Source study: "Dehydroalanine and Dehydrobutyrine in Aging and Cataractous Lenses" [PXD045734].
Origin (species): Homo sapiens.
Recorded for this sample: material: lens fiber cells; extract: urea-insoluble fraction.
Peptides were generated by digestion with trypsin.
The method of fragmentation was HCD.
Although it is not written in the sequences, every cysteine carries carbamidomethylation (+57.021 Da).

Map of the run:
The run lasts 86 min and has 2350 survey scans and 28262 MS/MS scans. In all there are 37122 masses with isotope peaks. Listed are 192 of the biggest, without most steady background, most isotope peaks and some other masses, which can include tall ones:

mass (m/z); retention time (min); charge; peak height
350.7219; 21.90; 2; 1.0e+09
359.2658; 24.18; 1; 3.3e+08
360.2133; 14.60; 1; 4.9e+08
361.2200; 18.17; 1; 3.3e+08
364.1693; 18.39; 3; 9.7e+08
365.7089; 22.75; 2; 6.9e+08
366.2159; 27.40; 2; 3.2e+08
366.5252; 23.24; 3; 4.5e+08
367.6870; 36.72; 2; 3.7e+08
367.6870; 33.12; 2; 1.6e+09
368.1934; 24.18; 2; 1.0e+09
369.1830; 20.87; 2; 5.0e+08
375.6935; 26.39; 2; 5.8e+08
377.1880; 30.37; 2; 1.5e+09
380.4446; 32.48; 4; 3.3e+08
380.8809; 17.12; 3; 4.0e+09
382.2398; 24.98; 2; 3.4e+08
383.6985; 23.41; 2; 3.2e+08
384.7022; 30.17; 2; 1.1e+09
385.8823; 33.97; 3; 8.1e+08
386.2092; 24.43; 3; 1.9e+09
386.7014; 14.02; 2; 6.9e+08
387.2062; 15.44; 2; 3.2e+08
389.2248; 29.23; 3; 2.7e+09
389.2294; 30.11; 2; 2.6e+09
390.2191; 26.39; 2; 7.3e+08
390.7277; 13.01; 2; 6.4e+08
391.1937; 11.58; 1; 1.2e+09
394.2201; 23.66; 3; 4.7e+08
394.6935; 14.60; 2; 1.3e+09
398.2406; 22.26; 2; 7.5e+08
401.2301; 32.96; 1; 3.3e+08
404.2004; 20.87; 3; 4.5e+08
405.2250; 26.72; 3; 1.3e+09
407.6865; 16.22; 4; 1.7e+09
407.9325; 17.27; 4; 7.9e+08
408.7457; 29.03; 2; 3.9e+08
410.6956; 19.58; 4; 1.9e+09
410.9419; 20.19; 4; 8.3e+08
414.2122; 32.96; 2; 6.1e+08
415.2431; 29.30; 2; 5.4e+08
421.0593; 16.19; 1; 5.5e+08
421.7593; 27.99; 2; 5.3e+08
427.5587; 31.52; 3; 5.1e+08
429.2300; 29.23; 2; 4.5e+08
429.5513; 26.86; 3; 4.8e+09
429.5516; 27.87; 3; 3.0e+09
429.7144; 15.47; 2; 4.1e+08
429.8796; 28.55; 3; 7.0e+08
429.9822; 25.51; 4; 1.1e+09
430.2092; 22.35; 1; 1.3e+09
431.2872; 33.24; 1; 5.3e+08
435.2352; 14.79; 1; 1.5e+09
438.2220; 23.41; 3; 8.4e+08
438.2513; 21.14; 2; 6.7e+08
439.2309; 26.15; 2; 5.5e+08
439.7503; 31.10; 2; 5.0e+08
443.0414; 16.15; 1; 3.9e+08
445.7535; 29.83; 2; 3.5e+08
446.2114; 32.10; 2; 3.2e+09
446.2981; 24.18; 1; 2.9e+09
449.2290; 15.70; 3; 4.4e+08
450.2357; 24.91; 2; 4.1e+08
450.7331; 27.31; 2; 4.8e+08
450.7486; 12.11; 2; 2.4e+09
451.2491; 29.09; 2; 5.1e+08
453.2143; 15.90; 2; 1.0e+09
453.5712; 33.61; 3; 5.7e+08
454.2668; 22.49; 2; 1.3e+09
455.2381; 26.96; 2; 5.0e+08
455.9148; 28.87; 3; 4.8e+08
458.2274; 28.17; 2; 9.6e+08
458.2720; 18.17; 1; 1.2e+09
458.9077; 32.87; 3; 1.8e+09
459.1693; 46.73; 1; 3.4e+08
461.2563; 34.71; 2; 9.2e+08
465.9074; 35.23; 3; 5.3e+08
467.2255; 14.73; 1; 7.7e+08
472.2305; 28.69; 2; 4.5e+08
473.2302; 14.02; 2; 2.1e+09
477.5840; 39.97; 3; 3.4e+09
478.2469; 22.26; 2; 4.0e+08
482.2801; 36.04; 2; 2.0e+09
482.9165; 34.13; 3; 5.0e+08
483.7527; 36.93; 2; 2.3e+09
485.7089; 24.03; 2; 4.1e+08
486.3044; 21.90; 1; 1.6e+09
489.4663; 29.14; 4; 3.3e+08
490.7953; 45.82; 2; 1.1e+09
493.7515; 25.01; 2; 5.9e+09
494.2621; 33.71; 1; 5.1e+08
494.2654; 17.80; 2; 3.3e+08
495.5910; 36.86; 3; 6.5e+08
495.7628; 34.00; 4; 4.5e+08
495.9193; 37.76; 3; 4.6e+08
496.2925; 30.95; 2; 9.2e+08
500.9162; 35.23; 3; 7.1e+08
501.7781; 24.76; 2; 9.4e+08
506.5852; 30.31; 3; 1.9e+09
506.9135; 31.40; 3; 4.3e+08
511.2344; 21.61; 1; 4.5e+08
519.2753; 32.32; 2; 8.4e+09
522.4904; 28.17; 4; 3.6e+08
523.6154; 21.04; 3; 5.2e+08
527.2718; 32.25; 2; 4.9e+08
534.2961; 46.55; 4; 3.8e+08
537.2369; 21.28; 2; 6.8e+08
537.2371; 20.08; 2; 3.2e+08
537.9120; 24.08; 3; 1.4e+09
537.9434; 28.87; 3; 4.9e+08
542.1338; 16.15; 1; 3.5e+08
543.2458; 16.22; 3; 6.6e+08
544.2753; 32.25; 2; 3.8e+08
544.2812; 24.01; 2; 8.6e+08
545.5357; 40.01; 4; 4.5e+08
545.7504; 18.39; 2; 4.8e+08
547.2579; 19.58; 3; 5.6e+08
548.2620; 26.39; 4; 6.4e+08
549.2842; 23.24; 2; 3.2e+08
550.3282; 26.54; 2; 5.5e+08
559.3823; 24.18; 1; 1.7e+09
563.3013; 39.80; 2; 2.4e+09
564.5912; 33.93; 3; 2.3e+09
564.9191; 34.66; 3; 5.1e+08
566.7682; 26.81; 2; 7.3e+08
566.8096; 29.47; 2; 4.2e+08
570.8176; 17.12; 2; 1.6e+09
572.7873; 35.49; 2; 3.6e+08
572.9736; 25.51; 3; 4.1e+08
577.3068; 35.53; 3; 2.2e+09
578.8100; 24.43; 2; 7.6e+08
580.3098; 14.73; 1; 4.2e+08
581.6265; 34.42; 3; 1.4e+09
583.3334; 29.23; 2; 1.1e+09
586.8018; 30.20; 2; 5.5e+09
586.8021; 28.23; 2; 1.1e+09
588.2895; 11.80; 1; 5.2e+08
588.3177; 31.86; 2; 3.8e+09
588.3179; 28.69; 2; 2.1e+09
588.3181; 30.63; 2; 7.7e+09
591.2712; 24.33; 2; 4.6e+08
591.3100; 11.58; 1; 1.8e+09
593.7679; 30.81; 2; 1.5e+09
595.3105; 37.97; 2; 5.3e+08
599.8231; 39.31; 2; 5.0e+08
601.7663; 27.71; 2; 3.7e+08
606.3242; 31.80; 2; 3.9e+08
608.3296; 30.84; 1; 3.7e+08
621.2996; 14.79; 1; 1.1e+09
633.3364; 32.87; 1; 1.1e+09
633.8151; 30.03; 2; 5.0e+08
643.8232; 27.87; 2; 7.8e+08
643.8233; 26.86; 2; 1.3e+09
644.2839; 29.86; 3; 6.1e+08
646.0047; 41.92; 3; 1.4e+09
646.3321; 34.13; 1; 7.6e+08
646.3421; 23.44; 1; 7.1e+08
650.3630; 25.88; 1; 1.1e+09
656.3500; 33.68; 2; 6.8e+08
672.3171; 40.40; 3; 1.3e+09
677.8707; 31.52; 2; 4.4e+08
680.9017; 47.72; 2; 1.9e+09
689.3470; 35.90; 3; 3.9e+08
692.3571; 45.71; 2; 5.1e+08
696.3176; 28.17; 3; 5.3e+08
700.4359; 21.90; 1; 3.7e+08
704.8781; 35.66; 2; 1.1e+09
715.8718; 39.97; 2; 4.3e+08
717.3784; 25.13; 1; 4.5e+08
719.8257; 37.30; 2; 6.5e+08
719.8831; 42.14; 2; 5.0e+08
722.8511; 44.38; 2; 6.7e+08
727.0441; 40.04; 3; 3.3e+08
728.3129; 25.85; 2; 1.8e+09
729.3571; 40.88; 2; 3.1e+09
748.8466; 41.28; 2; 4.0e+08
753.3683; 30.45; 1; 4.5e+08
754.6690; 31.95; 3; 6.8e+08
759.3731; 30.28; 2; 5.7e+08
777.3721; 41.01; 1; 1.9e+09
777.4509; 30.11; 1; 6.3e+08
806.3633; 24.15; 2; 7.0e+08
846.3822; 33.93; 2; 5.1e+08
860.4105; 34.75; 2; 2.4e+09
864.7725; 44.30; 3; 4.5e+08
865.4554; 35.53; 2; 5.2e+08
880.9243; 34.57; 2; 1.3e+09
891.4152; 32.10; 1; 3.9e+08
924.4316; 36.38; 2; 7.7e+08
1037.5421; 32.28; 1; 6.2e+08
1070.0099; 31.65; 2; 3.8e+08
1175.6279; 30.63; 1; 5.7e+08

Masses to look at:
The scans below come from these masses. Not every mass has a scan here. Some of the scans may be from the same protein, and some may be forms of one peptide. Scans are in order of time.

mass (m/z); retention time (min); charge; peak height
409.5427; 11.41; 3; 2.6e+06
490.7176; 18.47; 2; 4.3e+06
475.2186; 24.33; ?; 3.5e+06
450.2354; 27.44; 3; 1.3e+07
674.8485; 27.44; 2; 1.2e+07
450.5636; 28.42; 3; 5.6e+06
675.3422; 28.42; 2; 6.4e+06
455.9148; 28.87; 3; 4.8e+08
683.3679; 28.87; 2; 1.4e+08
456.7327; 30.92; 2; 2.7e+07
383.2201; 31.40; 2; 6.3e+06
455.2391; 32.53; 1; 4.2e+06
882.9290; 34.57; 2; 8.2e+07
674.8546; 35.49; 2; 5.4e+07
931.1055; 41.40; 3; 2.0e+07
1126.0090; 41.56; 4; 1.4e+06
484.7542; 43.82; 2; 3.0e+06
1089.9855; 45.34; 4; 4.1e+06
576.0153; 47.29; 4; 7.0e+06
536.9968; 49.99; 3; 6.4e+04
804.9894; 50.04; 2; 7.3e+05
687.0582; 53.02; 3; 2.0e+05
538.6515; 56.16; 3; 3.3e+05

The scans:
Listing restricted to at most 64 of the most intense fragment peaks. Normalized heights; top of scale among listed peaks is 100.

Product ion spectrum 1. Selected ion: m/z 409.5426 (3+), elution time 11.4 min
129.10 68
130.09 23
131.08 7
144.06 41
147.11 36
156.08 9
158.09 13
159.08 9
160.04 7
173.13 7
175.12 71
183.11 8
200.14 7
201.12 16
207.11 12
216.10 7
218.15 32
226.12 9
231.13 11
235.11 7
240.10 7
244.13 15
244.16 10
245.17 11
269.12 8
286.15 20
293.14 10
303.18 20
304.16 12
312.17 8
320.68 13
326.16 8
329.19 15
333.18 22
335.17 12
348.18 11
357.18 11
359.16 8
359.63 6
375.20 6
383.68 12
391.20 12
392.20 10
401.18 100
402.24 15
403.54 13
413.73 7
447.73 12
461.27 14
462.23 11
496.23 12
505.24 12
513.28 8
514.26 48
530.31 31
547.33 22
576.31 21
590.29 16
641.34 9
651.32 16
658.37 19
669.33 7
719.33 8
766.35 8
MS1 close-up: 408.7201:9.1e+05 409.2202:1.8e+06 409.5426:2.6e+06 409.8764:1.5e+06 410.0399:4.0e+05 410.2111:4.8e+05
Assignment: REDIHDKN(+0.98)AK (prob. 99%)
Protein: Epithelial membrane protein 2 (EMP2, P54851)
Marked peaks:
b3 401.18
y1-H2O 129.10
b4 514.26
y1 147.11
y2 218.15
y1-NH3 130.09
y3 333.18
y5 576.31
b2 286.15
y2-NH3 201.12
b5 651.32
internal DK 244.13
y4 461.27
prec-H2O^3+ 403.54
b6^2+ 383.68
b8-H2O^2+ 496.23
b7^2+ 447.73
b8^2+ 505.24
y6^2+ 357.18
y6-H2O^2+ 348.18
y8-H2O^2+ 462.23
b5^2+ 326.16
internal DKN(+0.98) 359.16
b2-NH3 269.12
b6 766.35
y7^2+ 413.73
y2-H2O 200.14

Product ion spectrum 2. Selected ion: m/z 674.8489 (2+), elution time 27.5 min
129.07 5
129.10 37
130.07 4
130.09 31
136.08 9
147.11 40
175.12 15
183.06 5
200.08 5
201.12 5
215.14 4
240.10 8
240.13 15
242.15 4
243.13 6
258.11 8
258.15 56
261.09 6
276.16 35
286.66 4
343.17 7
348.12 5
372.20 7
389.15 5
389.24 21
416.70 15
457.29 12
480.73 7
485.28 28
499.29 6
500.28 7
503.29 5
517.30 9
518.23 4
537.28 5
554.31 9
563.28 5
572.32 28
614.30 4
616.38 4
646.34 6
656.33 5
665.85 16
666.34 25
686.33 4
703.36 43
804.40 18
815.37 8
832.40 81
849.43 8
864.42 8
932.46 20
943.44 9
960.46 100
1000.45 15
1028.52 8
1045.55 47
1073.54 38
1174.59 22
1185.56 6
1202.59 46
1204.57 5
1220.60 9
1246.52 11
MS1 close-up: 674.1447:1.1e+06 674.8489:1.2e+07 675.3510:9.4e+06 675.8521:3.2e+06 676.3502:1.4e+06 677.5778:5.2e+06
Assignment: RSQISMEQLEK (prob. 99%)
Protein: Carbonic anhydrase 14 (CA14, Q9ULX7)
Marked peaks:
b8 960.46
b7 832.40
y2-H2O 258.15
a9 1045.55
b10 1202.59
b6 703.36
y1 147.11
b9 1073.54
y1-H2O 129.10
y2 276.16
y1-NH3 130.09
b4 485.28
b5 572.32
prec-NH3^2+ 666.34
a10 1174.59
y3 389.24
a8 932.46
a7 804.40
prec-H2O^2+ 665.85
b7^2+ 416.70
a4 457.29
b5-H2O 554.31
b8-NH3 943.44
y4 517.30
internal EQ 258.11
b7-NH3 815.37
internal EQ-H2O 240.10
y7 864.42
b3 372.20
b8^2+ 480.73
b6-H2O^2+ 343.17
y5 646.34
internal ME 261.09
y4-H2O 499.29
b10-NH3 1185.56
internal LE 243.13
internal IS 201.12
b9^2+ 537.28
internal SME 348.12
internal MEQ 389.15
internal LE-CO 215.14
b6-NH3 686.33
b5^2+ 286.66
internal QI 242.15

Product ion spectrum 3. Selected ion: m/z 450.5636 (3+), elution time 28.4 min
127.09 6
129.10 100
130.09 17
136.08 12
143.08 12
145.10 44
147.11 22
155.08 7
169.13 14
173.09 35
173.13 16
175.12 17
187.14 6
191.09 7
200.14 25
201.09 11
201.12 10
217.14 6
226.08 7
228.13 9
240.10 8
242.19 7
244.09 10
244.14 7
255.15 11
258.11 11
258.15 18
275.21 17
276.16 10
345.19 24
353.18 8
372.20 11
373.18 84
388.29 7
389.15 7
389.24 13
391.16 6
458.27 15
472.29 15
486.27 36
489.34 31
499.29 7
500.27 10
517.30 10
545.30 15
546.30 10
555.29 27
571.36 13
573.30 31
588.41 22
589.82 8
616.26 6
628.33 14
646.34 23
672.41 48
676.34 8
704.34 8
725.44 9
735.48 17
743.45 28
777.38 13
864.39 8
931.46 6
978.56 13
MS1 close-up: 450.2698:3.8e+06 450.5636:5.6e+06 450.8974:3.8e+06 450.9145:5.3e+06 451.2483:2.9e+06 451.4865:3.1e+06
Compared with scan 2, the neutral mass is about 0.99 Da heavier. The peaks in common include scan 2's y1, y2, y3, y4 and y5. Shifted by that mass: that scan's b3 to 373.18, b4 to 486.27, b5 to 573.30, b6 to 704.34.
Assignment: RSQ(+0.98)ISMEQLEK (prob. 98%)
Protein: Carbonic anhydrase 14 (CA14, Q9ULX7)
Marked peaks:
y1-H2O 129.10
b3 373.18
b4 486.27
b5 573.30
b5-H2O 555.29
a3 345.19
y5 646.34
y1 147.11
y2-H2O 258.15
y1-NH3 130.09
a5 545.30
a4 458.27
y5-H2O 628.33
y3 389.24
y6 777.38
y4 517.30
y4-NH3 500.27
y2 276.16
b6 704.34
a6 676.34
y4-H2O 499.29
internal MEQ 389.15
b2 244.14

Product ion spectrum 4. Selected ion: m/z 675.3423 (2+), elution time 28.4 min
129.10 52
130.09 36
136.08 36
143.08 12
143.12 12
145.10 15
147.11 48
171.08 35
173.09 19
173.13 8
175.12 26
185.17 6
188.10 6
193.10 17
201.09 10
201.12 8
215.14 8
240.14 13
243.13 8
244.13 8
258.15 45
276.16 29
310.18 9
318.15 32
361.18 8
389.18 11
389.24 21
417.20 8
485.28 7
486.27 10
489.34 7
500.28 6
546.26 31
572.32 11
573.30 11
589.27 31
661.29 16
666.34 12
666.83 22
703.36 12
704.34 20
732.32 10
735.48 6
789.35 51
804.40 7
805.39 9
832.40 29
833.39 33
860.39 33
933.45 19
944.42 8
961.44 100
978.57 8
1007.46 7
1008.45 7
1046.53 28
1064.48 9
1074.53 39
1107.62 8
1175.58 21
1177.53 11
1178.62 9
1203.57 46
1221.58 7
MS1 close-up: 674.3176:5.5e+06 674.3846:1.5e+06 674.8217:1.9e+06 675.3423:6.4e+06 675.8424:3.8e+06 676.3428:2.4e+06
Same neutral mass as scan 3, in a different charge state and at about the same time. Shared peaks include that scan's b4, b5, b6, y1, y2 and y3.
Assignment: RSQ(+0.98)ISMEQLEK (prob. 55%) / RSQISMEQ(+0.98)LEK (prob. 35%)
The site of the modification is ambiguous.
Protein: Carbonic anhydrase 14 (CA14, Q9ULX7)
Marked peaks, assuming the first:
b8 961.44
y1-H2O 129.10
y1 147.11
b10 1203.57
y2-H2O 258.15
b9 1074.53
y1-NH3 130.09
b7 833.39
y2 276.16
a9 1046.53
prec-NH3^2+ 666.83
y10-H2O 1175.58
y3 389.24
b6 704.34
a8 933.45
prec-H2O^2+ 666.34
b5 573.30
b4 486.27
a7 805.39
internal Q(+0.98)I-CO 215.14
b7^2+ 417.20
b8-NH3 944.42
internal Q(+0.98)I 243.13
internal IS 201.12
internal IS-CO 173.13
y4-NH3 500.28

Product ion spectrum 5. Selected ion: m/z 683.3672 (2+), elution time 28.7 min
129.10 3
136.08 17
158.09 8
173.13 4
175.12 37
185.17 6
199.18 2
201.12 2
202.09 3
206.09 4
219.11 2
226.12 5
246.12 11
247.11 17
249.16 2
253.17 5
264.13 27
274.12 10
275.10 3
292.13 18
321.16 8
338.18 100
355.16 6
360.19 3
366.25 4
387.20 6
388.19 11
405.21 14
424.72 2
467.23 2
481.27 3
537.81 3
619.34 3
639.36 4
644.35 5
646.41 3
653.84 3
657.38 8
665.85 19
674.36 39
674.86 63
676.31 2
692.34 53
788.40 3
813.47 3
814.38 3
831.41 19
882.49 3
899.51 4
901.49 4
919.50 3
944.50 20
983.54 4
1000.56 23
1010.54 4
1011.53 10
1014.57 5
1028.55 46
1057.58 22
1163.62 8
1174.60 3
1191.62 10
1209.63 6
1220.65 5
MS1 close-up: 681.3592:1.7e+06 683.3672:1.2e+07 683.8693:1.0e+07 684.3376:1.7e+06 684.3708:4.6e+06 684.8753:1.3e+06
Assignment: QYLLRPQEYR (prob. 99%)
Protein: Gamma-crystallin C (CRYGC, P07315)
Marked peaks:
y2 338.18
prec-NH3^2+ 674.86
y5 692.34
b8 1028.55
prec-H2O^2+ 674.36
y1 175.12
a2 264.13
a8 1000.56
y8-NH3 1057.58
y7-NH3 944.50
y6-NH3 831.41
b2 292.13
imm(Y) 136.08
b3 405.21
b3-NH3 388.19
b2-H2O 274.12
b8-NH3 1011.53
b9 1191.62
b5-NH3 657.38
a9 1163.62
y2-NH3 321.16
y1-NH3 158.09
b3-H2O 387.20
internal PQE 355.16
y9-NH3 1220.65
internal PQ 226.12
b7 899.51
b8-H2O 1010.54
y8^2+ 537.81
b7-NH3 882.49
b2-NH3 275.10
y7^2+ 481.27
y9^2+ 619.34
b9-NH3 1174.60
y6^2+ 424.72
y3 467.23

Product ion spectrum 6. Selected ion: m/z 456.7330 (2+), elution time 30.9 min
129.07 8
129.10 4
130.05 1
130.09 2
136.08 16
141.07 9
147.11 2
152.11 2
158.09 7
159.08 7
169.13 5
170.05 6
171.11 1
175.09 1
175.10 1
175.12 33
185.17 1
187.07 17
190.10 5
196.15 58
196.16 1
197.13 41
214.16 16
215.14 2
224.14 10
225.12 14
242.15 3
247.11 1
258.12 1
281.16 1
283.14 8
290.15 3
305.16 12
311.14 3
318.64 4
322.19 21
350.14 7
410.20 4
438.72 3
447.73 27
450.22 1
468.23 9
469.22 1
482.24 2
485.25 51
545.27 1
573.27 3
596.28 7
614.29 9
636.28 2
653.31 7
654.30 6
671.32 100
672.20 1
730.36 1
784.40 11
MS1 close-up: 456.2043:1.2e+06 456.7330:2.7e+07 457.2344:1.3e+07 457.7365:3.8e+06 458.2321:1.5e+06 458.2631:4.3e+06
Assignment: QLGQ(+0.98)YFR (prob. 99%)
Protein: Carbonic anhydrase 14 (CA14, Q9ULX7)
Marked peaks:
y5 671.32
y3 485.25
y1 175.12
prec-H2O^2+ 447.73
y2 322.19
internal GQ(+0.98) 187.07
a2 214.16
imm(Y) 136.08
b2-NH3 225.12
y2-NH3 305.16
y6 784.40
b2-H2O 224.14
y4 614.29
y3-NH3 468.23
internal YF-CO 283.14
y4-H2O 596.28
y1-NH3 158.09
internal GQ(+0.98)-CO 159.08
internal GQ(+0.98)Y 350.14
b4-H2O 410.20
b5-H2O 573.27
internal YF 311.14
b2 242.15
internal LG 171.11
b3-H2O 281.16

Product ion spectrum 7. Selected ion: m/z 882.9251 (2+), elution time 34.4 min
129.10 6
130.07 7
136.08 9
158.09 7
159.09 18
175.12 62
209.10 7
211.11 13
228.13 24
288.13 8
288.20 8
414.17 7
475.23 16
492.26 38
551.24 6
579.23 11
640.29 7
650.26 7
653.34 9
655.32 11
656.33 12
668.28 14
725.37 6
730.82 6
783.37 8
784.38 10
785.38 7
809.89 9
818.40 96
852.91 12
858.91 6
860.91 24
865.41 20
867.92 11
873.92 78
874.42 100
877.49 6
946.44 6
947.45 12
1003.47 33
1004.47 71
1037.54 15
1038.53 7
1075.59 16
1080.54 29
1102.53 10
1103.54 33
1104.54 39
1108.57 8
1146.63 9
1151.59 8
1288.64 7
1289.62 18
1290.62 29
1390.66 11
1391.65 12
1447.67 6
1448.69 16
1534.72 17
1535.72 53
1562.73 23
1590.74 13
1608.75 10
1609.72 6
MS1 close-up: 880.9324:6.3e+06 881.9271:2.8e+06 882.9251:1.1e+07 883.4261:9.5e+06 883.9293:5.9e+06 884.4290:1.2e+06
Assignment: unidentified

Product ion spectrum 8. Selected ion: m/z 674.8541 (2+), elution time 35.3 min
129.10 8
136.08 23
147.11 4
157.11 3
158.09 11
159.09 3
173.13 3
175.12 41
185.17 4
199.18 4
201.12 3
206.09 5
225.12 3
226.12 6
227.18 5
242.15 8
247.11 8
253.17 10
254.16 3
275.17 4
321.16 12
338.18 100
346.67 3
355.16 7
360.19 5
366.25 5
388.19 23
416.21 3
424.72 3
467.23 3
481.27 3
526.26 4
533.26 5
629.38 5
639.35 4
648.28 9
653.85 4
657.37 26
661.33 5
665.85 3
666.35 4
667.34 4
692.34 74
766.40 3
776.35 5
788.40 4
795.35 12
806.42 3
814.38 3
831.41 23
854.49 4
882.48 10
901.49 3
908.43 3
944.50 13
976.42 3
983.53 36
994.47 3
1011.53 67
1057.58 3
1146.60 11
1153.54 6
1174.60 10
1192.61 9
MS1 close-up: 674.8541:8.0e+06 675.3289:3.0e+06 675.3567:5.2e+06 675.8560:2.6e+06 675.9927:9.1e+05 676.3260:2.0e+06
Against scan 5, this peptide measures about 17.03 Da lighter. The peaks in common include that scan's y1, y2, y3, y5, y6^2+ and y7^2+. Shifted by that mass: that scan's b3 to 388.19, b7 to 882.48, b8 to 1011.53, b9 to 1174.60.
Assignment: (-17.03)-QYLLRPQEYR (prob. 99%)
Protein: Gamma-crystallin C (CRYGC, P07315)
Marked peaks:
y2 338.18
y5 692.34
b8 1011.53
y1 175.12
a8 983.53
b5 657.37
imm(Y) 136.08
b3 388.19
y6-NH3 831.41
y7-NH3 944.50
y2-NH3 321.16
y1-NH3 158.09
a9 1146.60
b7 882.48
b9 1174.60
a2 247.11
internal PQE 355.16
internal PQ 226.12
a5 629.38
a3 360.19
internal LL 227.18
internal LL-CO 199.18
a7 854.49
prec-NH3^2+ 666.35
y5^2+ 346.67
y6^2+ 424.72
prec-H2O^2+ 665.85
y6-NH3^2+ 416.21
y3 467.23
y7^2+ 481.27
y1-H2O 157.11
internal RP 254.16
y8-NH3 1057.58

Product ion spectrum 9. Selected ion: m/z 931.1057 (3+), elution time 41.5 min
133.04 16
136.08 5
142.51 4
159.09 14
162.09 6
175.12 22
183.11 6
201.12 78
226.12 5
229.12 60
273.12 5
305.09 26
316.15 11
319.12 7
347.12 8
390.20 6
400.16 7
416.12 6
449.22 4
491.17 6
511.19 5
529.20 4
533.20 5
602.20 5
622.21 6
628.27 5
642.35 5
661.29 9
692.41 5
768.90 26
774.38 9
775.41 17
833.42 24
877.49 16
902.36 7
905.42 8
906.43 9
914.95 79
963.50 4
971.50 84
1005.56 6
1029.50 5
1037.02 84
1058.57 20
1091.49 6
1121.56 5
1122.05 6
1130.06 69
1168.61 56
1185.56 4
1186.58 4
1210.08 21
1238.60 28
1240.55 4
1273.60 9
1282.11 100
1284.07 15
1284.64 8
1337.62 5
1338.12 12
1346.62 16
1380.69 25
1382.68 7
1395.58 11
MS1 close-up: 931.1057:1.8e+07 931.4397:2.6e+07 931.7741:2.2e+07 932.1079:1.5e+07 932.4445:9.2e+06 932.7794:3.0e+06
Assignment: VESGCWMLYERPN(+0.98)YQGQQYLLR (prob. 98%)
Protein: Gamma-crystallin C (CRYGC, P07315)
Marked peaks:
y20^2+ 1282.11
y15^2+ 971.50
y16^2+ 1037.02
y14^2+ 914.95
a2 201.12
y17^2+ 1130.06
b2 229.12
y9 1168.61
internal SGC 305.09
y12^2+ 768.90
y11 1380.69
y13^2+ 833.42
y1 175.12
y18^2+ 1210.08
y21^2+ 1346.62
imm(C(cam)) 133.04
y7 877.49
imm(W) 159.09
y21-NH3^2+ 1338.12
b3 316.15
y14-NH3^2+ 906.43
internal CW 347.12
internal CW-CO 319.12
internal SGCW 491.17
imm(Y) 136.08
y5 692.41
y21-H2O^2+ 1337.62
internal YER 449.22

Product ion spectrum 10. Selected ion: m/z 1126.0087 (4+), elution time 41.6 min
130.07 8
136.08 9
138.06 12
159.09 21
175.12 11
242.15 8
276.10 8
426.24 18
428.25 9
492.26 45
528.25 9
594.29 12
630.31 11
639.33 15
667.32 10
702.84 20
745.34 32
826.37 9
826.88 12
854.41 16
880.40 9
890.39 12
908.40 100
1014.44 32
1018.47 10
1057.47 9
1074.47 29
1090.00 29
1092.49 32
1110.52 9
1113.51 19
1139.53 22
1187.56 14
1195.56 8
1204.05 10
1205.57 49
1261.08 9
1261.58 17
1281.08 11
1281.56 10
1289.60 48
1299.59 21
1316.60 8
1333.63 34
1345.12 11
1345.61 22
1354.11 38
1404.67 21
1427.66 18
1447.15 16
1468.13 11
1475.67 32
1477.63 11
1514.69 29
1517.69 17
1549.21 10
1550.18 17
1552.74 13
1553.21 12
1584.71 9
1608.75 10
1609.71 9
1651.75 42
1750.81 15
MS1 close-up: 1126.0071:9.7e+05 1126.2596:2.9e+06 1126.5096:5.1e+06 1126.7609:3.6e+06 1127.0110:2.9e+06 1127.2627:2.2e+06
Assignment: KGELSDDYPSLQAM(+15.99)GWEGNEVGSFHVHSGAWVCSQFPGYR (prob. 99%)
Protein: Beta-crystallin A4 (CRYBA4, P53673)
Marked peaks:
b8 908.40
b11 1205.57
y23^2+ 1289.60
y4 492.26
y14 1651.75
y24^2+ 1354.11
b12 1333.63
y8 1014.44
b10 1092.49
y26^2+ 1475.67
b7 745.34
b10-H2O 1074.47
y19^2+ 1090.00
y13 1514.69
y24-NH3^2+ 1345.61
y20^2+ 1139.53
imm(W) 159.09
y10 1299.59
b13 1404.67
b13^2+ 702.84
y9 1113.51
y12 1427.66
internal PSLQ 426.24
y22^2+ isotope 1261.58
y7 854.41
y25^2+ 1447.15
y15 1750.81
y5 639.33
b11-H2O 1187.56
y14^2+ isotope 826.88
b8-H2O 890.39
b11-H2O^2+ 594.29
y23-NH3^2+ 1281.08
b6 630.31
y24-H2O^2+ 1345.12
y1 175.12
b12^2+ 667.32
b15 1608.75
y21^2+ 1204.05
b4 428.25
imm(Y) 136.08
y14^2+ 826.37
y28^2+ 1584.71
y22^2+ 1261.08
a8 880.40
internal LQ 242.15
b12-NH3 1316.60
internal AM(+15.99)G 276.10

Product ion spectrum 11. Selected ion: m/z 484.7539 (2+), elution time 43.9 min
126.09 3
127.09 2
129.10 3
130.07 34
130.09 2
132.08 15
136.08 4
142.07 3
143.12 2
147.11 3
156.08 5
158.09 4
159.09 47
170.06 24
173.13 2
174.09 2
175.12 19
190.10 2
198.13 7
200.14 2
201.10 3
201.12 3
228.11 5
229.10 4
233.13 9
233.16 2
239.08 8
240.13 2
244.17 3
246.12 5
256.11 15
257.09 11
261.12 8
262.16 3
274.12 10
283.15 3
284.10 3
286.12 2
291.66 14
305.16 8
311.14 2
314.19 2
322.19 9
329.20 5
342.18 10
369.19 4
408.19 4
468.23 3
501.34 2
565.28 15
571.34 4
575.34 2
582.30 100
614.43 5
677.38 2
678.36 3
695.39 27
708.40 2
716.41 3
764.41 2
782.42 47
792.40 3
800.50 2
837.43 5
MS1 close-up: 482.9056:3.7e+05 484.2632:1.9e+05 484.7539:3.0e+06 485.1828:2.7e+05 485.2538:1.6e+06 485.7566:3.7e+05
Assignment: WSLPYFR (prob. 98%)
Protein: Bifunctional peptidase and (3S)-lysyl hydroxylase JMJD7 (JMJD7, P0C870) (or a close relative)
Marked peaks:
y4 582.30
imm(W) 159.09
y6 782.42
y5 695.39
y1 175.12
y4-NH3 565.28
b2-H2O 256.11
y4^2+ 291.66
b2 274.12
y2 322.19
internal PY-CO 233.13
y2-NH3 305.16
internal PY 261.12
a2 246.12
b3-H2O 369.19
imm(Y) 136.08
y1-NH3 158.09
internal PYF 408.19
y3-NH3 468.23
y5-NH3 678.36
y4-NH3^2+ 283.15
internal SL 201.12
y6-H2O 764.41
internal SL-CO 173.13
internal YF 311.14

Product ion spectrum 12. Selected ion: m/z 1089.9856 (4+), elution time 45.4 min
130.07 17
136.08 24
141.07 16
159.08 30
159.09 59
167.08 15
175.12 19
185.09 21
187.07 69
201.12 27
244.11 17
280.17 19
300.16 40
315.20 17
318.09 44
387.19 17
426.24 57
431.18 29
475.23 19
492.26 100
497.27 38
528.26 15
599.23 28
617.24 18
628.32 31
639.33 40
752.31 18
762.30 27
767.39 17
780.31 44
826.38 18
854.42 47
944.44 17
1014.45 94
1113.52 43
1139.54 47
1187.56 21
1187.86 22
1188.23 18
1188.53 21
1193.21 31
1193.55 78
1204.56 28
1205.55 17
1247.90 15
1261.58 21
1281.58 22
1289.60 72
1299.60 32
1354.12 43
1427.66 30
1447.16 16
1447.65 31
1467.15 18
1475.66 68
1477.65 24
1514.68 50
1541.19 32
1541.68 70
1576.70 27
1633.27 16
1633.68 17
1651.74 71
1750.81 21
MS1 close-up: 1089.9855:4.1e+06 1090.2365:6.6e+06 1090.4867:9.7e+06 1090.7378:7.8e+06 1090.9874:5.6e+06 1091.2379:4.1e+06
Compared with scan 10, the neutral mass is about 144.09 Da lighter. Recurring here: scan 10's y14, y14^2+, y15, y20^2+, y23^2+, y24^2+, y25^2+ and y26^2+.
Assignment: GELSDDYPSLQAMGWEGNEVGSFHVHSGAWVCSQFPGYR (prob. 99%)
Protein: Beta-crystallin A4 (CRYBA4, P53673)
Marked peaks:
y4 492.26
y8 1014.45
y32^3+ isotope 1193.55
y23^2+ 1289.60
y14 1651.74
y27^2+ isotope 1541.68
b2 187.07
y26^2+ 1475.66
imm(W) 159.09
internal PSLQ 426.24
y13 1514.68
y7 854.42
y20^2+ 1139.54
internal SDD 318.09
b7 780.31
y9 1113.52
y24^2+ 1354.12
b3 300.16
y5 639.33
internal PSLQA 497.27
y27^2+ 1541.19
y10 1299.60
internal PSLQAM 628.32
y32^3+ 1193.21
y12 1427.66
a2 159.08
internal LSDD 431.18
b6-H2O 599.23
y28^2+ 1576.70
internal LS 201.12
b7-H2O 762.30
imm(Y) 136.08
y10-H2O 1281.58
y15 1750.81
internal PS 185.09
y1 175.12
y4-NH3 475.23
b6 617.24
y26-NH3^2+ 1467.15
a7 752.31
y14^2+ 826.38
b11 1205.55
b15-NH3 1633.68
b4 387.19
y16^2+ 944.44
y6 767.39
y25^2+ 1447.16
internal PS-H2O 167.08

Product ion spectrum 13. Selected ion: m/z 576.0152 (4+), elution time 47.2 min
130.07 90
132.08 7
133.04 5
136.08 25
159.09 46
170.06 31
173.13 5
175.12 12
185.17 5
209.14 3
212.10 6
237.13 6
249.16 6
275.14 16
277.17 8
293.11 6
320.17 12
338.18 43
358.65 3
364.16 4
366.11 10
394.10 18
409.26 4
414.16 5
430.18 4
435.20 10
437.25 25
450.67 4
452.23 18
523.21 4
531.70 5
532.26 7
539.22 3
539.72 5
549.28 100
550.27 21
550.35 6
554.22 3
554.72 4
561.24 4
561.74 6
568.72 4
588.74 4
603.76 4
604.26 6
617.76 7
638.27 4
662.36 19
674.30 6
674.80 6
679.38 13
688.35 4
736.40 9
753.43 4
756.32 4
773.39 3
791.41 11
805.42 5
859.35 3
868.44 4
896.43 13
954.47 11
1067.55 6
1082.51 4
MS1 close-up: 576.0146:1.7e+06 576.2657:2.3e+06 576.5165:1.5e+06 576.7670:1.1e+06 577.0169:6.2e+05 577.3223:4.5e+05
Assignment: none found

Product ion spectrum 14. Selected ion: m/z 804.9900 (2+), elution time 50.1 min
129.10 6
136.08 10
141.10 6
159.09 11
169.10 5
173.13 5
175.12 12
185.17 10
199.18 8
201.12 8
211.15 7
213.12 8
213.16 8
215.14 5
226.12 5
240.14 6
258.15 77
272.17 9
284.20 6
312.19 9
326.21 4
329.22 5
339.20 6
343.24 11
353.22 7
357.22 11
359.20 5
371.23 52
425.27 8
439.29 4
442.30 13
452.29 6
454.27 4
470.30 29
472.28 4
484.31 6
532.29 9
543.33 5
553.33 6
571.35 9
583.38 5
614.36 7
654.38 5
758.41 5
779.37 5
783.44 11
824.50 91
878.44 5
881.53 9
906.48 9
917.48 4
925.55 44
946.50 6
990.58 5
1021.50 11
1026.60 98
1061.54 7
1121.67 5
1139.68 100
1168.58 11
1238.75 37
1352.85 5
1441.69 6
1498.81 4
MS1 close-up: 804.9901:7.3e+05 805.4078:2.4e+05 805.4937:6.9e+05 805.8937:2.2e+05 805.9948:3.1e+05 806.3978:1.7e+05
Assignment: SGLLVLTTPLASLAPR (prob. 99%)
Protein: Bifunctional coenzyme A synthase (COASY, Q13057)
Marked peaks:
y11 1139.68
y10 1026.60
y8 824.50
b3 258.15
b4 371.23
y9 925.55
y12 1238.75
b5 470.30
a5 442.30
y1 175.12
internal LV-CO 185.17
y2 272.17
internal TPL 312.19
internal LV 213.16
internal SL 201.12
internal PL 211.15
b4-H2O 353.22
y6 614.36
b5-H2O 452.29
internal GLL 284.20
internal AP-CO 141.10
b3-H2O 240.14
y11-H2O 1121.67
b6 583.38
internal LT 215.14
internal AP 169.10
internal SL-CO 173.13
y9-H2O^2+ 454.27

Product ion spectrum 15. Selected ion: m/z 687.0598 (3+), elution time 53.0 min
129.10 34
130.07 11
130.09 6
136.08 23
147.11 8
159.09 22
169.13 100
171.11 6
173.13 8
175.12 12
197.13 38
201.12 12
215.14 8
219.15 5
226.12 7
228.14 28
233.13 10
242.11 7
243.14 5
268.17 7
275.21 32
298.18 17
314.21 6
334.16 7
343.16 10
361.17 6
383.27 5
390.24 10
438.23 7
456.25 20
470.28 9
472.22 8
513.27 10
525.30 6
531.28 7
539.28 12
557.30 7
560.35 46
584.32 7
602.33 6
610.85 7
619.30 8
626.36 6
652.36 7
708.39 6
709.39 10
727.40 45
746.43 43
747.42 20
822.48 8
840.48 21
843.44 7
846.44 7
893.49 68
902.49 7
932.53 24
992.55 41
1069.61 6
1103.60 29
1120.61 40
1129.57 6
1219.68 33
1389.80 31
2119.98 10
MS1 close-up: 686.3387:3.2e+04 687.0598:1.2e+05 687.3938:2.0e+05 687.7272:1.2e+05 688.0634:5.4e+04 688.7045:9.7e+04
Assignment: PVTSATLGIVQVFWGLDKK (prob. 99%)
Protein: V-type proton ATPase catalytic subunit A (ATP6V1A, P38606)
Marked peaks:
a2 169.13
y7 893.49
y5 560.35
b8 727.40
y6 746.43
y8 992.55
y9 1120.61
b2 197.13
y1-H2O 129.10
y10 1219.68
y2 275.21
y12 1389.80
y9-NH3 1103.60
internal VQ 228.14
imm(W) 159.09
b9 840.48
b5 456.25
b3 298.18
b6-H2O 539.28
internal VT 201.12
y3 390.24
b8-H2O 709.39
y1 147.11
internal VT-CO 173.13
internal TL 215.14
b9-H2O 822.48
internal WGLD 472.22
b6 557.30
b7-H2O 652.36
b5-H2O 438.23
internal FW 334.16
y1-NH3 130.09
internal TSAT 361.17
internal LG 171.11

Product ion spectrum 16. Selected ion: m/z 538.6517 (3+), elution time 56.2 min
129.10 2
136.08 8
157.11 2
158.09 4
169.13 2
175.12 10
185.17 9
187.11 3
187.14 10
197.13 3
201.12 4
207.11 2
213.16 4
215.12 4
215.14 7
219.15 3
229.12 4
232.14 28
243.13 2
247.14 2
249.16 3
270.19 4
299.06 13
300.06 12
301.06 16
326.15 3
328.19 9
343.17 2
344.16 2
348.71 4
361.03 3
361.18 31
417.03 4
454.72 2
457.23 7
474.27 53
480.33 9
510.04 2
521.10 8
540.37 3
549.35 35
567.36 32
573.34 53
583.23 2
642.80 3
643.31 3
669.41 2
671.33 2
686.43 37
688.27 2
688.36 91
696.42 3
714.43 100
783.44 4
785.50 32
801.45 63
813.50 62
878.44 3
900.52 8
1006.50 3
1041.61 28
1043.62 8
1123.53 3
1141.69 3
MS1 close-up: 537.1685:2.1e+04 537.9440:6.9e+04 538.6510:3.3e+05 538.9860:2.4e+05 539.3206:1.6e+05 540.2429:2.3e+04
Assignment: RLPLSFVLDVLEGR (prob. 99%)
Protein: Bifunctional peptidase and (3S)-lysyl hydroxylase JMJD7 (JMJD7, P0C870) (or a close relative)
Marked peaks:
b6 714.43
y6 688.36
y7 801.45
b7 813.50
y5 573.34
y4 474.27
a6 686.43
b5-H2O 549.35
a7 785.50
b5 567.36
y3 361.18
b9 1041.61
y2 232.14
y1 175.12
internal VLD 328.19
b4 480.33
internal VL-CO 185.17
y8 900.52
internal LE-CO 215.14
internal DVLE 457.23
y1-NH3 158.09
internal LS 201.12
b2 270.19
b6-H2O^2+ 348.71
internal LD 229.12
internal VL 213.16
y7-H2O 783.44
y2-NH3 215.12
b6-H2O 696.42
internal FV-CO 219.15
y6-NH3 671.33
y3-NH3 344.16
internal FV 247.14
y3-H2O 343.17
internal LE 243.13
y1-H2O 157.11

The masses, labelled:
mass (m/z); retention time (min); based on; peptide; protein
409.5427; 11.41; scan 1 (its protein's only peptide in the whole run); REDIHDKN(+0.98)AK; EMP2 (rests on one peptide)
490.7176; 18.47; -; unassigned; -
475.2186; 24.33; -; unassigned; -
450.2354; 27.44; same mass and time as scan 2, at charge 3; RSQISMEQLEK; CA14
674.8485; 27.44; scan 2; RSQISMEQLEK; CA14
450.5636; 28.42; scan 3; RSQ(+0.98)ISMEQLEK; CA14
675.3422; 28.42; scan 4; RSQ(+0.98)ISMEQLEK (site uncertain); CA14
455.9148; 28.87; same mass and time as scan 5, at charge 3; QYLLRPQEYR; CRYGC
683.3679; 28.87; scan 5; QYLLRPQEYR; CRYGC
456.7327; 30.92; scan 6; QLGQ(+0.98)YFR; CA14
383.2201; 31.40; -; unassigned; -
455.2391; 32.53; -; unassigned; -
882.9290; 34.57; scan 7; unassigned; -
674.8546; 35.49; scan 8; (-17.03)-QYLLRPQEYR; CRYGC
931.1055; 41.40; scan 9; VESGCWMLYERPN(+0.98)YQGQQYLLR; CRYGC
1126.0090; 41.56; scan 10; KGELSDDYPSLQAM(+15.99)GWEGNEVGSFHVHSGAWVCSQFPGYR; CRYBA4
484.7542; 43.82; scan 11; WSLPYFR; JMJD7 (or a close relative)
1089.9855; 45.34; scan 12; GELSDDYPSLQAMGWEGNEVGSFHVHSGAWVCSQFPGYR; CRYBA4
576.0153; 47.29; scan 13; unassigned; -
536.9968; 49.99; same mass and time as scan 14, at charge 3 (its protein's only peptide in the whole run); SGLLVLTTPLASLAPR; COASY (rests on one peptide)
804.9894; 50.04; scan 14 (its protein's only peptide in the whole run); SGLLVLTTPLASLAPR; COASY (rests on one peptide)
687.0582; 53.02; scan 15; PVTSATLGIVQVFWGLDKK; ATP6V1A
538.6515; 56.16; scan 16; RLPLSFVLDVLEGR; JMJD7 (or a close relative)

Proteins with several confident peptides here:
- Scans 2, 3, 4 and 6: 2 peptides of Carbonic anhydrase 14 (CA14, Q9ULX7). These scans cover residues 205-211 and 233-243 of its 337 residues.
- Scans 5, 8 and 9: 2 peptides of Gamma-crystallin C (CRYGC, P07315). These scans cover residues 38-59 and 143-152 of its 174 residues.
- Scans 10 and 12: 2 peptides of Beta-crystallin A4 (CRYBA4, P53673). These scans cover residues 119-158 of its 196 residues.
- Scans 11 and 16: 2 peptides of Bifunctional peptidase and (3S)-lysyl hydroxylase JMJD7 (JMJD7, P0C870). These scans cover residues 67-73 and 106-119 of its 316 residues. Each could also come from a close relative.